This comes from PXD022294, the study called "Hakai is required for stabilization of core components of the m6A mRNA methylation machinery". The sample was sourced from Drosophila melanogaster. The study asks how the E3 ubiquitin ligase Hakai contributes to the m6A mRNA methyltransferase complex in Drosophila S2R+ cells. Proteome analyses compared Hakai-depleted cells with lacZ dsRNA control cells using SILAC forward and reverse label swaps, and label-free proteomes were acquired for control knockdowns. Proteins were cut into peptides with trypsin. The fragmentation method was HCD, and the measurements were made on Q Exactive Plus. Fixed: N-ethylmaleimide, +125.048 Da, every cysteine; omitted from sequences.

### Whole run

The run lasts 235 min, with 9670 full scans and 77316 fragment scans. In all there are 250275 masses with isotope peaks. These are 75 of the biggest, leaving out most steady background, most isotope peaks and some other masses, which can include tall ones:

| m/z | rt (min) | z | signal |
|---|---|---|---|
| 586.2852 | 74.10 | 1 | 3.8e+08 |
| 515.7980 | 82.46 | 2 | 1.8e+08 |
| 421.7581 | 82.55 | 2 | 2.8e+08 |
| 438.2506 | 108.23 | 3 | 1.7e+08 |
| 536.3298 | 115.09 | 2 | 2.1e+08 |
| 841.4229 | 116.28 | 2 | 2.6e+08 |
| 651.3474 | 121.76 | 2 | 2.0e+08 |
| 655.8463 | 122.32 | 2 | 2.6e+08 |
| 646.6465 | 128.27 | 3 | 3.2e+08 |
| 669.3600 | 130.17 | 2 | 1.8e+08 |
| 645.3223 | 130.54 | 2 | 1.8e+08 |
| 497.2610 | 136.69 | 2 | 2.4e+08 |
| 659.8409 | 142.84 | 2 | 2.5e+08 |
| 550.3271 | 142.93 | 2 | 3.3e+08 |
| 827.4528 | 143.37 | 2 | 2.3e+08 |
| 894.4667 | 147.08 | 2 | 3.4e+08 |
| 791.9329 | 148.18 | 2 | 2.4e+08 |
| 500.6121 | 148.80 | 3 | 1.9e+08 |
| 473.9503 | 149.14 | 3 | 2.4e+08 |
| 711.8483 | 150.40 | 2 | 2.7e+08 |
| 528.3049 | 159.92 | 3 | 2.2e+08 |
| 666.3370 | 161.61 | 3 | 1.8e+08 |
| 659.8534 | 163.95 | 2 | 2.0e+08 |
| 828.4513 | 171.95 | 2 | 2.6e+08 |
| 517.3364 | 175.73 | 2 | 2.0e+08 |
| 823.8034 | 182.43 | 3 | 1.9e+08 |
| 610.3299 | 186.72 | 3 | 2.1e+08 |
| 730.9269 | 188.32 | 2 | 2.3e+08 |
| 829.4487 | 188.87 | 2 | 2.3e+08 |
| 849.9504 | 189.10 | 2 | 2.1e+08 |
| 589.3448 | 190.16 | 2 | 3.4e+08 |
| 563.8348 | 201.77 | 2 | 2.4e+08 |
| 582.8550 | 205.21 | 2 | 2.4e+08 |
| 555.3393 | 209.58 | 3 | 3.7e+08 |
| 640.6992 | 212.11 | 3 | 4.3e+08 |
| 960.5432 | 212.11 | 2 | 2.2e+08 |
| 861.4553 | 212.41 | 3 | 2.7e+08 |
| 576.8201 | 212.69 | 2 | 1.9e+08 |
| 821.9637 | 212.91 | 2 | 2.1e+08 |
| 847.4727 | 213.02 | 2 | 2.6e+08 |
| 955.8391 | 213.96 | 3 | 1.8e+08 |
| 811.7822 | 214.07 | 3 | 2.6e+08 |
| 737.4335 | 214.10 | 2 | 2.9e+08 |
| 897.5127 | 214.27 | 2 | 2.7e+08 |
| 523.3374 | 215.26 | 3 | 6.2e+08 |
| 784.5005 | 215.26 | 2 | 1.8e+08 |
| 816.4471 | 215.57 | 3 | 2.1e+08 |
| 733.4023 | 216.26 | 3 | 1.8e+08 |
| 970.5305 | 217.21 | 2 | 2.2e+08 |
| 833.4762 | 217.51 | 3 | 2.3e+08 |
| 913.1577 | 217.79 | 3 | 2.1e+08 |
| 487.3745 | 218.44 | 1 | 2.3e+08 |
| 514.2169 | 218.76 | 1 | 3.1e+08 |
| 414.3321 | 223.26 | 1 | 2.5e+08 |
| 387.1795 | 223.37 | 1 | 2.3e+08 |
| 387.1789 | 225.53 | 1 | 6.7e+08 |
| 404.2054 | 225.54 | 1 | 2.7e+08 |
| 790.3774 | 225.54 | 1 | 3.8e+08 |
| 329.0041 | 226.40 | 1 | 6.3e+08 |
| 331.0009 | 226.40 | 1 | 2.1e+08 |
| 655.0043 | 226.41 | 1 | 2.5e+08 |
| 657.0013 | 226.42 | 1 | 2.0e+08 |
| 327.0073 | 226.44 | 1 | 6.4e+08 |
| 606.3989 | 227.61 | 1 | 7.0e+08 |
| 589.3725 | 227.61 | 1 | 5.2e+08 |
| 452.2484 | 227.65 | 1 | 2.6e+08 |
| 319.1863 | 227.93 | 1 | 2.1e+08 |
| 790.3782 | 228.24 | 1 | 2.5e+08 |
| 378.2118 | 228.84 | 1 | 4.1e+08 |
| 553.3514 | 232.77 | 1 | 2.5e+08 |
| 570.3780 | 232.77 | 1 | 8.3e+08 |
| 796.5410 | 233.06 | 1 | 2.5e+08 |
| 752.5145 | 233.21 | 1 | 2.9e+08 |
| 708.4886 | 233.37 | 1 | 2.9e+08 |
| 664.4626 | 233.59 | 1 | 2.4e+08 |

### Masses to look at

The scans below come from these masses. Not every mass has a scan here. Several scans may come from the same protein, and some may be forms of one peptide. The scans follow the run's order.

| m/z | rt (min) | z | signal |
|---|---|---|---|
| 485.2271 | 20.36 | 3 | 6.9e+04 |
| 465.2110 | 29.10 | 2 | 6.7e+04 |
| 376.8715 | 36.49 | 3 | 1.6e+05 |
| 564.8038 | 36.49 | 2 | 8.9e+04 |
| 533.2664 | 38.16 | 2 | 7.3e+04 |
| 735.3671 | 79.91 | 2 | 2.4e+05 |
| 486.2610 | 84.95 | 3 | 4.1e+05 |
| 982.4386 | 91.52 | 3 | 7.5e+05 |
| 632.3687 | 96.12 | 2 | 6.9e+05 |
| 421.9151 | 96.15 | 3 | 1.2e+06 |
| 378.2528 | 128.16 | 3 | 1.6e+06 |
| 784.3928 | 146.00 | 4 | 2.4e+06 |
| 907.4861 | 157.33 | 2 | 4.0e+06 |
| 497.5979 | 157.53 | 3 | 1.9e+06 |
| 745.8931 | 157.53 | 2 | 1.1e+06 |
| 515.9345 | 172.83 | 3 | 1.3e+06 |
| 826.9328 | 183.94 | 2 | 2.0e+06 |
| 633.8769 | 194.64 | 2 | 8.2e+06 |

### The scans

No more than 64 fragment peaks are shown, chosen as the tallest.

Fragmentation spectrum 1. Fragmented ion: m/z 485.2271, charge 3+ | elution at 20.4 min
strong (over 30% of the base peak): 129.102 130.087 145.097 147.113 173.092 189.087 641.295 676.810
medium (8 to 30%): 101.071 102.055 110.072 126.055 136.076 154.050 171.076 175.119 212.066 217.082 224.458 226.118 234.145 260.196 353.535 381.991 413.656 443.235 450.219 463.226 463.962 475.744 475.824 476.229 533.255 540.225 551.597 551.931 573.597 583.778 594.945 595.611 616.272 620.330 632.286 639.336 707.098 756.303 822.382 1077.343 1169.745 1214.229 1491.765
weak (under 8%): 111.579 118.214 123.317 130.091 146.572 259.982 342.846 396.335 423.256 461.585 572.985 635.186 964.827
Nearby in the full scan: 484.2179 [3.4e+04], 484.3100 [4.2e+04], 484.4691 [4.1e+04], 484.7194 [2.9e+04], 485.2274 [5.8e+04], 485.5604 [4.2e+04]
Explained peaks: 147.113 [y1], 234.145 [y2], 450.219 [y4], 620.330 [y6], 822.382 [y8], 475.744 [y9++], 533.255 [y10++], 583.778 [y11++], 641.295 [y12++], 676.810 [y13++], 173.092 [b2], 632.286 [b6], 129.102 [y1-H2O], 130.087 [y1-NH3], 145.097 [a2], 189.087 [int(DT-CO)], 217.082 [int(DT)], 102.055 [Imm-E]
Proposed peptide: TADTDKDSGLSESK
Assignment confidence: firm
From: Roundabout 1 (robo1, O44924)

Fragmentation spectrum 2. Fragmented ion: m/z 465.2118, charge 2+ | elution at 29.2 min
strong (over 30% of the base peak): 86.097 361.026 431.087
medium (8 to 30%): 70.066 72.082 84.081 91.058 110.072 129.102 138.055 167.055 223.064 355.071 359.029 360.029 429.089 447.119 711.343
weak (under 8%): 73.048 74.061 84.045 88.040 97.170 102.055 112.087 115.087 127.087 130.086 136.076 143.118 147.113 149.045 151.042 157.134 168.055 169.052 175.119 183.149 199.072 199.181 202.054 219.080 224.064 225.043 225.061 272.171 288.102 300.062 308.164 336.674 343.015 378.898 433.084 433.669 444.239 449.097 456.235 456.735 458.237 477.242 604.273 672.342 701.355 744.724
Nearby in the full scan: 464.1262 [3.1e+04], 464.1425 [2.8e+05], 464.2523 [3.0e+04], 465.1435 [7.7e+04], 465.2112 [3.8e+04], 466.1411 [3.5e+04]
Explained peaks: 175.119 [y1], 477.242 [y5], 711.343 [y7], 219.080 [b2], 288.102 [b3-H2O], 604.273 [b7-CH4SO], 112.087 [Imm-R-NH3]
Proposed peptide: AM[Oxidation]SFGASSR
Assignment confidence: speculative
From: Roundabout 1 (robo1, O44924), if the peptide is right

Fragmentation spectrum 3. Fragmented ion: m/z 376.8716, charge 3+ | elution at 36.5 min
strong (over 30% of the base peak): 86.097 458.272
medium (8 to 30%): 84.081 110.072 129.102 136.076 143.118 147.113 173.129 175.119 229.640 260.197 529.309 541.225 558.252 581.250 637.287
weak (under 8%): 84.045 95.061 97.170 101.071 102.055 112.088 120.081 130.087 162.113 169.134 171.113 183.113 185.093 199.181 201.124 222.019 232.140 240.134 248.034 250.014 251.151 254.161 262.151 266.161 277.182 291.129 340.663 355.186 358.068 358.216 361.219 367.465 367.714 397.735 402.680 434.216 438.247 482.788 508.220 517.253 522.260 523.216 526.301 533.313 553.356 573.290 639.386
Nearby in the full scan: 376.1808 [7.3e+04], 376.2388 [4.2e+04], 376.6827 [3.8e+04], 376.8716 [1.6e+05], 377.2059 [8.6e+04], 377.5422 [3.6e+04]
Explained peaks: 175.119 [y1], 262.151 [y2], 361.219 [y3], 458.272 [y4], 229.640 [y4++], 558.252 [b5], 240.134 [b2-H2O], 185.093 [b3-H2O++], 541.225 [b5-NH3], 84.045 [Imm-E-H2O], 84.081 [Imm-K-NH3], 86.097 [Imm-L/I], 102.055 [Imm-E], 112.088 [Imm-R-NH3]
Proposed peptide: KEEGNIPVSR
Assignment confidence: firm
From: Roundabout 1 (robo1, O44924)

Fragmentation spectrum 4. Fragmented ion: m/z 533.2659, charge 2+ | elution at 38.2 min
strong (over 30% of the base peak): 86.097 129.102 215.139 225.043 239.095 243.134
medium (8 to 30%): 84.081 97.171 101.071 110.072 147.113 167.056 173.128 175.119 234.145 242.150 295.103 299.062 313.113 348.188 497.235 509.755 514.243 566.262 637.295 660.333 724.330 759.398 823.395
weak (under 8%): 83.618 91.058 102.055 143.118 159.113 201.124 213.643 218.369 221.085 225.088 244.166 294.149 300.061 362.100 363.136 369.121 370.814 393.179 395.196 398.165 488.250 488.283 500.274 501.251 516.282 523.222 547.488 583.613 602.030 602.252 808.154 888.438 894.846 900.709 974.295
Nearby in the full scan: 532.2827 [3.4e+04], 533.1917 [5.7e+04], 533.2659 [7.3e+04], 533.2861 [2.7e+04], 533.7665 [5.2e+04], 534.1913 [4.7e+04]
Explained peaks: 147.113 [y1], 294.149 [y2], 395.196 [y3], 566.262 [y5], 637.295 [y6], 724.330 [y7], 823.395 [y8], 243.134 [b2], 500.274 [b5], 129.102 [y1-H2O], 660.333 [y7-CH4SO], 759.398 [y8-CH4SO], 888.438 [y9-CH4SO], 215.139 [a2], 363.136 [int(NTM[Oxidation])], 84.081 [Imm-K-NH3], 86.097 [Imm-L/I], 102.055 [Imm-E]
Proposed peptide: IEVSAGNTM[Oxidation]K
Assignment confidence: firm
From: Roundabout 1 (robo1, O44924)

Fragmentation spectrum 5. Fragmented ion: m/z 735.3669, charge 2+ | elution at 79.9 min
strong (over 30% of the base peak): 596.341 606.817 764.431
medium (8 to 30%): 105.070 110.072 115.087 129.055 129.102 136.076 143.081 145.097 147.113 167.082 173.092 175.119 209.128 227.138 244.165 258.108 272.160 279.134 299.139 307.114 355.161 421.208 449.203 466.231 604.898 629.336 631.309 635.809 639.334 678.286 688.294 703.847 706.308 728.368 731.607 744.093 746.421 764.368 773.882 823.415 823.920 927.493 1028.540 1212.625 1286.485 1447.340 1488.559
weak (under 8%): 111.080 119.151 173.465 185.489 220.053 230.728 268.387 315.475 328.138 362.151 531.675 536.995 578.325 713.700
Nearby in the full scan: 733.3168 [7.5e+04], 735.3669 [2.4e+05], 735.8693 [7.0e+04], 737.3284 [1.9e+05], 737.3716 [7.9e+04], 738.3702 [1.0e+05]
Explained peaks: 147.113 [y1], 244.165 [y2], 596.341 [y6], 764.431 [y8], 927.493 [y9], 1028.540 [y10], 1212.625 [y12], 606.817 [y12++], 143.081 [b2], 258.108 [b3], 355.161 [b4], 706.308 [b7], 129.102 [y1-H2O], 227.138 [y2-NH3], 578.325 [y6-H2O], 746.421 [y8-H2O], 688.294 [b7-H2O], 115.087 [a2], 449.203 [int(PSTY)], 136.076 [Imm-Y]
Proposed peptide: AADPSTYPAPPGTPK
Assignment confidence: firm
From: Roundabout 1 (robo1, O44924)

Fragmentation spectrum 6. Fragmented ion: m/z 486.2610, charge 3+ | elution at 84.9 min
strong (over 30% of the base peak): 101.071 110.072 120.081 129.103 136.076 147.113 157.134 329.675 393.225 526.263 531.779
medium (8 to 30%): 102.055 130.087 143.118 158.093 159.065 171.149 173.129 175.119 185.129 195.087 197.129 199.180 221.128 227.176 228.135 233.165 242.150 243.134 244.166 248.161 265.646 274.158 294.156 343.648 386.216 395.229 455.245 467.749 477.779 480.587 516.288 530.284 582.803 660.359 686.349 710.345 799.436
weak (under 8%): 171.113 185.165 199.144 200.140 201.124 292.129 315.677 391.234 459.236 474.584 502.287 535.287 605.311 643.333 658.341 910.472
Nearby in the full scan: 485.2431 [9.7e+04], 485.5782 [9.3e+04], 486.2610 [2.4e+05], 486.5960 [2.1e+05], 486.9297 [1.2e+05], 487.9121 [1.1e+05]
Explained peaks: 147.113 [y1], 248.161 [y2], 395.229 [y3], 686.349 [y5], 799.436 [y6], 660.359 [y11++], 195.087 [b2], 294.156 [b3], 393.225 [b4], 530.284 [b5], 265.646 [b5++], 658.341 [b6], 329.675 [b6++], 386.216 [b7++], 467.749 [b8++], 531.779 [b9++], 605.311 [b10++], 129.103 [y1-H2O], 130.087 [y1-NH3], 910.472 [y7-NH3], 455.245 [y7-H2O++], 459.236 [b8-NH3++], 502.287 [a5], 480.587 [precursor-NH3+++], 171.149 [int(VV-CO)], 199.144 [int(VV)], 242.150 [int(QL)], 292.129 [int(YQ)], 101.071 [Imm-Q], 110.072 [Imm-H], 120.081 [Imm-F], 136.076 [Imm-Y]
Proposed peptide: HGVVHQLYQFTK
Assignment confidence: firm
From: LD33331p (Rnb, Q9VAH2)

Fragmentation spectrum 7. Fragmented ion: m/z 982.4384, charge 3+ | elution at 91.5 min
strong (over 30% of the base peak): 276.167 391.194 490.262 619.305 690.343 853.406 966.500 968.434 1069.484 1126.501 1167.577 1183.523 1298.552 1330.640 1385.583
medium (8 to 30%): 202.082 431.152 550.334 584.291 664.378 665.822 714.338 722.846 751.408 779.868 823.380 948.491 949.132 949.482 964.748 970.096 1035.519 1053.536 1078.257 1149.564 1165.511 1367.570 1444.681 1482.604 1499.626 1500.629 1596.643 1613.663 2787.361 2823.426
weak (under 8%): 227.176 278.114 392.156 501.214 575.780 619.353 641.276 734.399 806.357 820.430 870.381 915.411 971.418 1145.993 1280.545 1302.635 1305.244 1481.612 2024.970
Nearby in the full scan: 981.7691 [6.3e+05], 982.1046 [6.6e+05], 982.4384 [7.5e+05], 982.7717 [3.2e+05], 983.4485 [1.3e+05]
Explained peaks: 276.167 [y2], 391.194 [y3], 490.262 [y4], 619.305 [y5], 690.343 [y6], 853.406 [y7], 968.434 [y8], 1069.484 [y9], 1126.501 [y10], 1183.523 [y11], 1298.552 [y12], 1385.583 [y13], 1499.626 [y14], 1613.663 [y15], 227.176 [b2], 550.334 [b5], 664.378 [b6], 751.408 [b7], 966.500 [b9], 1053.536 [b10], 1167.577 [b11], 584.291 [b11++], 1330.640 [b12], 665.822 [b12++], 1444.681 [b13], 722.846 [b13++], 779.868 [b14++], 823.380 [b15++], 1165.511 [y11-H2O], 1280.545 [y12-H2O], 1367.570 [y13-H2O], 1481.612 [y14-H2O], 1482.604 [y14-NH3], 1596.643 [y15-NH3], 820.430 [b8-H2O], 948.491 [b9-H2O], 949.482 [b9-NH3], 1035.519 [b10-H2O], 1149.564 [b11-H2O], 575.780 [b11-NH3++], 714.338 [b13-NH3++], 202.082 [int(NS)], 278.114 [int(NY)], 392.156 [int(NYN)], 431.152 [int(NNSD)], 1500.629 [y14 iso1]
Proposed peptide: LLSHVNSSQSNYNNSDGGTDYAEVDTR selected as M+2
Assignment confidence: firm
From: Roundabout 1 (robo1, O44924)

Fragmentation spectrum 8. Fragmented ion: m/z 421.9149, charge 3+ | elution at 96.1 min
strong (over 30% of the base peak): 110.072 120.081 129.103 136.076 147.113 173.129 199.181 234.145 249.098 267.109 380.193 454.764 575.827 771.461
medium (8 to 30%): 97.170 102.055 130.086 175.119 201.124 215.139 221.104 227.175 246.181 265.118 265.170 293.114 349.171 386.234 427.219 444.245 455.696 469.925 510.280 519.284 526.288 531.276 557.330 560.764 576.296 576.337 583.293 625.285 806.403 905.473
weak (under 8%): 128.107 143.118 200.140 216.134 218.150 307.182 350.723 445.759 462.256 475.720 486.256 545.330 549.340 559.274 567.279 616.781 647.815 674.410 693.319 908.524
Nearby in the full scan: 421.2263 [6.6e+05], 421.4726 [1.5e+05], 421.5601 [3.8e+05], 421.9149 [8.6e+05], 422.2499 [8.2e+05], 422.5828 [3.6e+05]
Explained peaks: 147.113 [y1], 246.181 [y2], 173.129 [y3++], 674.410 [y6], 771.461 [y7], 386.234 [y7++], 908.524 [y8], 454.764 [y8++], 519.284 [y9++], 575.827 [y10++], 227.175 [b2], 806.403 [b7], 129.103 [y1-H2O], 130.086 [y1-NH3], 445.759 [y8-H2O++], 510.280 [y9-H2O++], 199.181 [a2], 249.098 [int(EH-H2O)], 267.109 [int(EH)], 380.193 [int(IEH)], 427.219 [int(PTDL)], 526.288 [int(PTDLV)], 102.055 [Imm-E], 110.072 [Imm-H]
Proposed peptide: IIEHPTDLVVK
Assignment confidence: firm
From: Roundabout 1 (robo1, O44924)
Looks chimeric with: SLKDLENLDSK/3 at m/z 421.23, with 201.124 [b2], 234.145 [y2], 349.171 [y3], 444.245 [b4], 462.256 [y4], 557.330 [b5], 576.296 [y5]

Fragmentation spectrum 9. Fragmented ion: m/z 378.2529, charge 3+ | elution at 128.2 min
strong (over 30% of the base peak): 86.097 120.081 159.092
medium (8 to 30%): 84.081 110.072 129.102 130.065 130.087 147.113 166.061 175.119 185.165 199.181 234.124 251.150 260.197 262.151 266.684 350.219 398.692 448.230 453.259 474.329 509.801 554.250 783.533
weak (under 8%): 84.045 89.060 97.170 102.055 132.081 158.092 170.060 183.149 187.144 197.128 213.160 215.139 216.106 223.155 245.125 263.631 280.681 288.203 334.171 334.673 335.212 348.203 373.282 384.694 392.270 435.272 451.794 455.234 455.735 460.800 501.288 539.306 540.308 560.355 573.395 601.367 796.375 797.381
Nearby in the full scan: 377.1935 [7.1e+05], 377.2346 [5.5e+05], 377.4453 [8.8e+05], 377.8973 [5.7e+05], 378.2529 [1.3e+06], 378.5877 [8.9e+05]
Explained peaks: 147.113 [y1], 260.197 [y2], 373.282 [y3], 187.144 [y3++], 474.329 [y4], 573.395 [y5], 783.533 [y7], 392.270 [y7++], 460.800 [y8++], 213.160 [b2], 350.219 [b3], 560.355 [b5], 280.681 [b5++], 129.102 [y1-H2O], 130.087 [y1-NH3], 451.794 [y8-H2O++], 185.165 [a2], 348.203 [int(IHP)], 84.081 [Imm-K-NH3], 86.097 [Imm-L/I], 110.072 [Imm-H]
Proposed peptide: VIHPLVTILK
Assignment confidence: firm
From: LD33331p (Rnb, Q9VAH2)

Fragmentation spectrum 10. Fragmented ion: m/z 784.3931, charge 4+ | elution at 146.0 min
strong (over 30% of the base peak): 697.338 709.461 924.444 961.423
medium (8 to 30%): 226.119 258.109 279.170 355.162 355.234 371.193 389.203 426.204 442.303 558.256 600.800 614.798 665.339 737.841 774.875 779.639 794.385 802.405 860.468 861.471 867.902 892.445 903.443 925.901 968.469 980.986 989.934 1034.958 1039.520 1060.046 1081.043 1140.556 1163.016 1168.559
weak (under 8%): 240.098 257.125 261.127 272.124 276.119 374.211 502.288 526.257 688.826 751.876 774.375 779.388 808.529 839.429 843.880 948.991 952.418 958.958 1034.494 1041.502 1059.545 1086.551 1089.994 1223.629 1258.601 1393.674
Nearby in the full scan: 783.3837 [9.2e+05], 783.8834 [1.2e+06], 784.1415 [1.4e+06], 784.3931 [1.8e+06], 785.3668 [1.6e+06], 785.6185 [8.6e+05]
Explained peaks: 442.303 [y4], 709.461 [y7], 355.234 [y7++], 808.529 [y8], 925.901 [b18++], 961.423 [b19++], 1034.958 [b20++], 1163.016 [b23++], 272.124 [b3-H2O], 952.418 [b19-H2O++], 779.388 [precursor-H2O++++], 779.639 [precursor-NH3++++], 257.125 [int(AGQ)], 389.203 [int(TSIS)]
Proposed peptide: TTSISADKDSGTHSPYSDAFAGQVPAVPVVK selected as M+2
Assignment confidence: tentative
From: Roundabout 1 (robo1, O44924), if the peptide is right

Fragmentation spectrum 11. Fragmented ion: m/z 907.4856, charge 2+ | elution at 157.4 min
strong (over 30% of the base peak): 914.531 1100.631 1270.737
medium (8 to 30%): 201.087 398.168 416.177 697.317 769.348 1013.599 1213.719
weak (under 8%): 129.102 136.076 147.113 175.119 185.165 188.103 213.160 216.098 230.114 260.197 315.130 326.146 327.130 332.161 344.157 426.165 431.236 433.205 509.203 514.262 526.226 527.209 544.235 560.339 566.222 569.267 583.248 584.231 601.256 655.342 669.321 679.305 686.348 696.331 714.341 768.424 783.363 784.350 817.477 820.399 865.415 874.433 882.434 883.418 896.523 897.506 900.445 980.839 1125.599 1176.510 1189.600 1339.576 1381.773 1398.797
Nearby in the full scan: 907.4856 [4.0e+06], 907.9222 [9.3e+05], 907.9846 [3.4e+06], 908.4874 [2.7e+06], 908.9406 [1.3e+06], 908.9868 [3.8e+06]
Explained peaks: 147.113 [y1], 260.197 [y2], 560.339 [y5], 817.477 [y8], 914.531 [y9], 1013.599 [y10], 1100.631 [y11], 1213.719 [y12], 1270.737 [y13], 1398.797 [y14], 201.087 [b2], 315.130 [b3], 416.177 [b4], 544.235 [b5], 601.256 [b6], 714.341 [b7], 900.445 [b9], 129.102 [y1-H2O], 896.523 [y9-H2O], 897.506 [y9-NH3], 1381.773 [y14-NH3], 398.168 [b4-H2O], 526.226 [b5-H2O], 527.209 [b5-NH3], 583.248 [b6-H2O], 584.231 [b6-NH3], 696.331 [b7-H2O], 697.317 [b7-NH3], 783.363 [b8-H2O], 784.350 [b8-NH3], 882.434 [b9-H2O], 883.418 [b9-NH3], 686.348 [a7], 185.165 [int(VI-CO)], 188.103 [int(NT-CO)], 213.160 [int(VI)], 216.098 [int(NT)], 230.114 [int(TQ)], 326.146 [int(NTQ-H2O)], 344.157 [int(NTQ)]
Proposed peptide: AENTQGISVPSGLSNVIK
Assignment confidence: firm
From: Roundabout 1 (robo1, O44924)

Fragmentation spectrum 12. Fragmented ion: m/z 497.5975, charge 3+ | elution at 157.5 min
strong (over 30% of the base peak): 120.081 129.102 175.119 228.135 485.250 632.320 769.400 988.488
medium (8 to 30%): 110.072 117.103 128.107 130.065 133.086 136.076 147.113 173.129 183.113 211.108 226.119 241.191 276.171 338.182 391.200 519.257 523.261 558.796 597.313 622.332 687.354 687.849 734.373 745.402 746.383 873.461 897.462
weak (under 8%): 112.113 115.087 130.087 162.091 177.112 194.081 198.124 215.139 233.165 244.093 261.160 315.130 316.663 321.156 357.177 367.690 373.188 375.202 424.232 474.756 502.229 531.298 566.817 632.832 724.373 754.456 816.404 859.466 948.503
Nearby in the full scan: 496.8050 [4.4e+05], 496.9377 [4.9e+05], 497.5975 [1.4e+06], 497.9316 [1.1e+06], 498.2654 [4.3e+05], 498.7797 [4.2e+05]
Explained peaks: 175.119 [y1], 338.182 [y2], 485.250 [y3], 632.320 [y4], 316.663 [y4++], 745.402 [y5], 873.461 [y7], 988.488 [y8], 558.796 [y9++], 228.135 [b2], 375.202 [b3], 746.383 [b7], 859.466 [b8], 321.156 [y2-NH3], 687.354 [y11-H2O++], 687.849 [y11-NH3++], 211.108 [b2-NH3], 233.165 [int(LF-CO)], 244.093 [int(DGA)], 261.160 [int(LF)], 276.171 [int(FK)], 357.177 [int(DGAL)], 391.200 [int(FKD)], 519.257 [int(QFKD)], 120.081 [Imm-F], 136.076 [Imm-Y]
Proposed peptide: VQFKDGALFFYR
Assignment confidence: firm
From: Roundabout 1 (robo1, O44924)

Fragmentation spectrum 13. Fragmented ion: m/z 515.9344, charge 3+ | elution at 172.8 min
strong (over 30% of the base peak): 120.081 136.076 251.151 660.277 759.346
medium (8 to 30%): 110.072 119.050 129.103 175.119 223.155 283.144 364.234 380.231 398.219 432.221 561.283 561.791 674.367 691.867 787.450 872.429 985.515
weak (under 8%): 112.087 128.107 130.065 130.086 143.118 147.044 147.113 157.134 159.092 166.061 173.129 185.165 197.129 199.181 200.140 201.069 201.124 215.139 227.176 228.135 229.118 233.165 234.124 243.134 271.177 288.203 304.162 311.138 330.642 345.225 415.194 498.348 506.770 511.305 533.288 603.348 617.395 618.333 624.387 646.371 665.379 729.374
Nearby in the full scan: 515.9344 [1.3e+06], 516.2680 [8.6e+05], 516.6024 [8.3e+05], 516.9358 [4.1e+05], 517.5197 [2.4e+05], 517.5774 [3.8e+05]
Explained peaks: 175.119 [y1], 304.162 [y2], 432.221 [y3], 660.277 [y4], 330.642 [y4++], 759.346 [y5], 872.429 [y6], 985.515 [y7], 561.791 [y8++], 618.333 [y9++], 691.867 [y10++], 311.138 [b2], 561.283 [b4], 674.367 [b5], 787.450 [b6], 415.194 [y3-NH3], 283.144 [a2], 533.288 [a4], 646.371 [a5], 199.181 [int(LI-CO)], 223.155 [int(LH-CO)], 227.176 [int(LI)], 251.151 [int(LH)], 364.234 [int(LHL)], 398.219 [int(FLH)], 511.305 [int(FLHL)], 110.072 [Imm-H], 112.087 [Imm-R-NH3], 120.081 [Imm-F], 136.076 [Imm-Y]
Proposed peptide: YFLHLIVCQER
Assignment confidence: firm
From: LD33331p (Rnb, Q9VAH2)

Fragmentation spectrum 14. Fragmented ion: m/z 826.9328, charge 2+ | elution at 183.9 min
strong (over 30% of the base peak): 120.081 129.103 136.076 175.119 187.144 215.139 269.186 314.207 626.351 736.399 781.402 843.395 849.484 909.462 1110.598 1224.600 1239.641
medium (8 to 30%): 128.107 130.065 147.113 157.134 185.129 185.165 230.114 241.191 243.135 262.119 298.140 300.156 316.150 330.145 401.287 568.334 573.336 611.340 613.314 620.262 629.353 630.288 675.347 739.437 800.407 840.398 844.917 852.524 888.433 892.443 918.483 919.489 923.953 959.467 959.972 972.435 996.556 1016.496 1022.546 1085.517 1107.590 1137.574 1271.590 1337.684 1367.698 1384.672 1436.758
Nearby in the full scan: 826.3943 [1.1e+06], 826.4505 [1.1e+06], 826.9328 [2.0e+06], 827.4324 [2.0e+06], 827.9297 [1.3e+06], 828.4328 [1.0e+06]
Explained peaks: 175.119 [y1], 401.287 [y3], 573.336 [y5], 736.399 [y6], 849.484 [y7], 996.556 [y8], 1110.598 [y9], 1239.641 [y10], 1367.698 [y11], 185.129 [b2], 675.347 [y11-H2O++], 157.134 [a2], 120.081 [Imm-F], 136.076 [Imm-Y]
Proposed peptide: ALTQENFIYGDLIR
Assignment confidence: firm
From: LD29807p (GalT4, Q9VLS8)
Looks chimeric with: TLVLSDIQPAPICR/2 at m/z 825.95, with 215.139 [b2], 314.207 [b3], 613.314 [y4], 629.353 [b6], 781.402 [y6], 909.462 [y7], 1022.546 [y8], 1137.574 [y9], 1224.600 [y10], 1337.684 [y11], 1436.758 [y12]

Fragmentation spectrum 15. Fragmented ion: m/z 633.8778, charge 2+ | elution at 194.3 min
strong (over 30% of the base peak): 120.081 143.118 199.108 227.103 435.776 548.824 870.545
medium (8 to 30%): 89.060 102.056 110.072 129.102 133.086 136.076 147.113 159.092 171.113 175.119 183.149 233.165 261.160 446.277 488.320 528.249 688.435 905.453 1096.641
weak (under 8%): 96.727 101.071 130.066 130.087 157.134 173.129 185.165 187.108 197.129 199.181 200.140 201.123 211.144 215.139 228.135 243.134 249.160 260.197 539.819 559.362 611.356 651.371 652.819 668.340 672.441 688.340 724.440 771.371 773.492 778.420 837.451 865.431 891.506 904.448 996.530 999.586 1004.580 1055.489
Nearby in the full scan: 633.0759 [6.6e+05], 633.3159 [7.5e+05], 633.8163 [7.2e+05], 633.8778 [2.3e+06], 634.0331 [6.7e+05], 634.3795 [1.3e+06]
Explained peaks: 147.113 [y1], 260.197 [y2], 446.277 [y3], 559.362 [y4], 672.441 [y5], 773.492 [y6], 870.545 [y7], 435.776 [y7++], 999.586 [y8], 1096.641 [y9], 548.824 [y9++], 171.113 [b2], 129.102 [y1-H2O], 130.087 [y1-NH3], 539.819 [y9-H2O++], 143.118 [a2], 611.356 [int(PTLIW)], 651.371 [int(PEPTLI)], 724.440 [int(PTLIWI)], 102.056 [Imm-E], 159.092 [Imm-W]
Proposed peptide: GIPEPTLIWIK
Assignment confidence: firm
From: Roundabout 1 (robo1, O44924)

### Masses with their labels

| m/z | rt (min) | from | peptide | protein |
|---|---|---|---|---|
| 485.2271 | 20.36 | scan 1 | TADTDKDSGLSESK | robo1 |
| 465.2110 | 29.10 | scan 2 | AM[Oxidation]SFGASSR (only a guess) | robo1, if the peptide is right |
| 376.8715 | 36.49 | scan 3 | KEEGNIPVSR | robo1 |
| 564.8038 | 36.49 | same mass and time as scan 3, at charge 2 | KEEGNIPVSR | robo1 |
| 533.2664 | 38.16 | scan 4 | IEVSAGNTM[Oxidation]K | robo1 |
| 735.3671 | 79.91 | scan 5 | AADPSTYPAPPGTPK | robo1 |
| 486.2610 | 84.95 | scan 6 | HGVVHQLYQFTK | Rnb |
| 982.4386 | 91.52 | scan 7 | LLSHVNSSQSNYNNSDGGTDYAEVDTR selected as M+2 | robo1 |
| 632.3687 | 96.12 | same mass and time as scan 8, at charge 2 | IIEHPTDLVVK | robo1 |
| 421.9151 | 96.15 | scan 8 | IIEHPTDLVVK | robo1 |
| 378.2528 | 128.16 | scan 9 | VIHPLVTILK | Rnb |
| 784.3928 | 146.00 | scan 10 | TTSISADKDSGTHSPYSDAFAGQVPAVPVVK selected as M+2 (uncertain) | robo1, if the peptide is right |
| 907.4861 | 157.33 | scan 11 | AENTQGISVPSGLSNVIK | robo1 |
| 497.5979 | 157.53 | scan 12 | VQFKDGALFFYR | robo1 |
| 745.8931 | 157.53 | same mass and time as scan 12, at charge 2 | VQFKDGALFFYR | robo1 |
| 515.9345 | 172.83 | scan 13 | YFLHLIVCQER | Rnb |
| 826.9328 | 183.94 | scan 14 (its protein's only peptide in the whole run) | ALTQENFIYGDLIR | GalT4 (rests on one peptide) |
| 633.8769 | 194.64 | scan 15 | GIPEPTLIWIK | robo1 |

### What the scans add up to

- Scans 1, 3, 4, 5, 7, 8, 11, 12 and 15: 9 peptides of Roundabout 1 (robo1, O44924). These scans cover residues 58-68, 106-117, 181-191, 290-299, 542-556, 627-644, 805-814 and 982-1022 of its 1395 residues. Scans 2 and 10 may belong here too.
- Scans 6, 9 and 13: 3 peptides of LD33331p (Rnb, Q9VAH2). These scans cover residues 91-100, 659-670 and 857-867 of its 975 residues.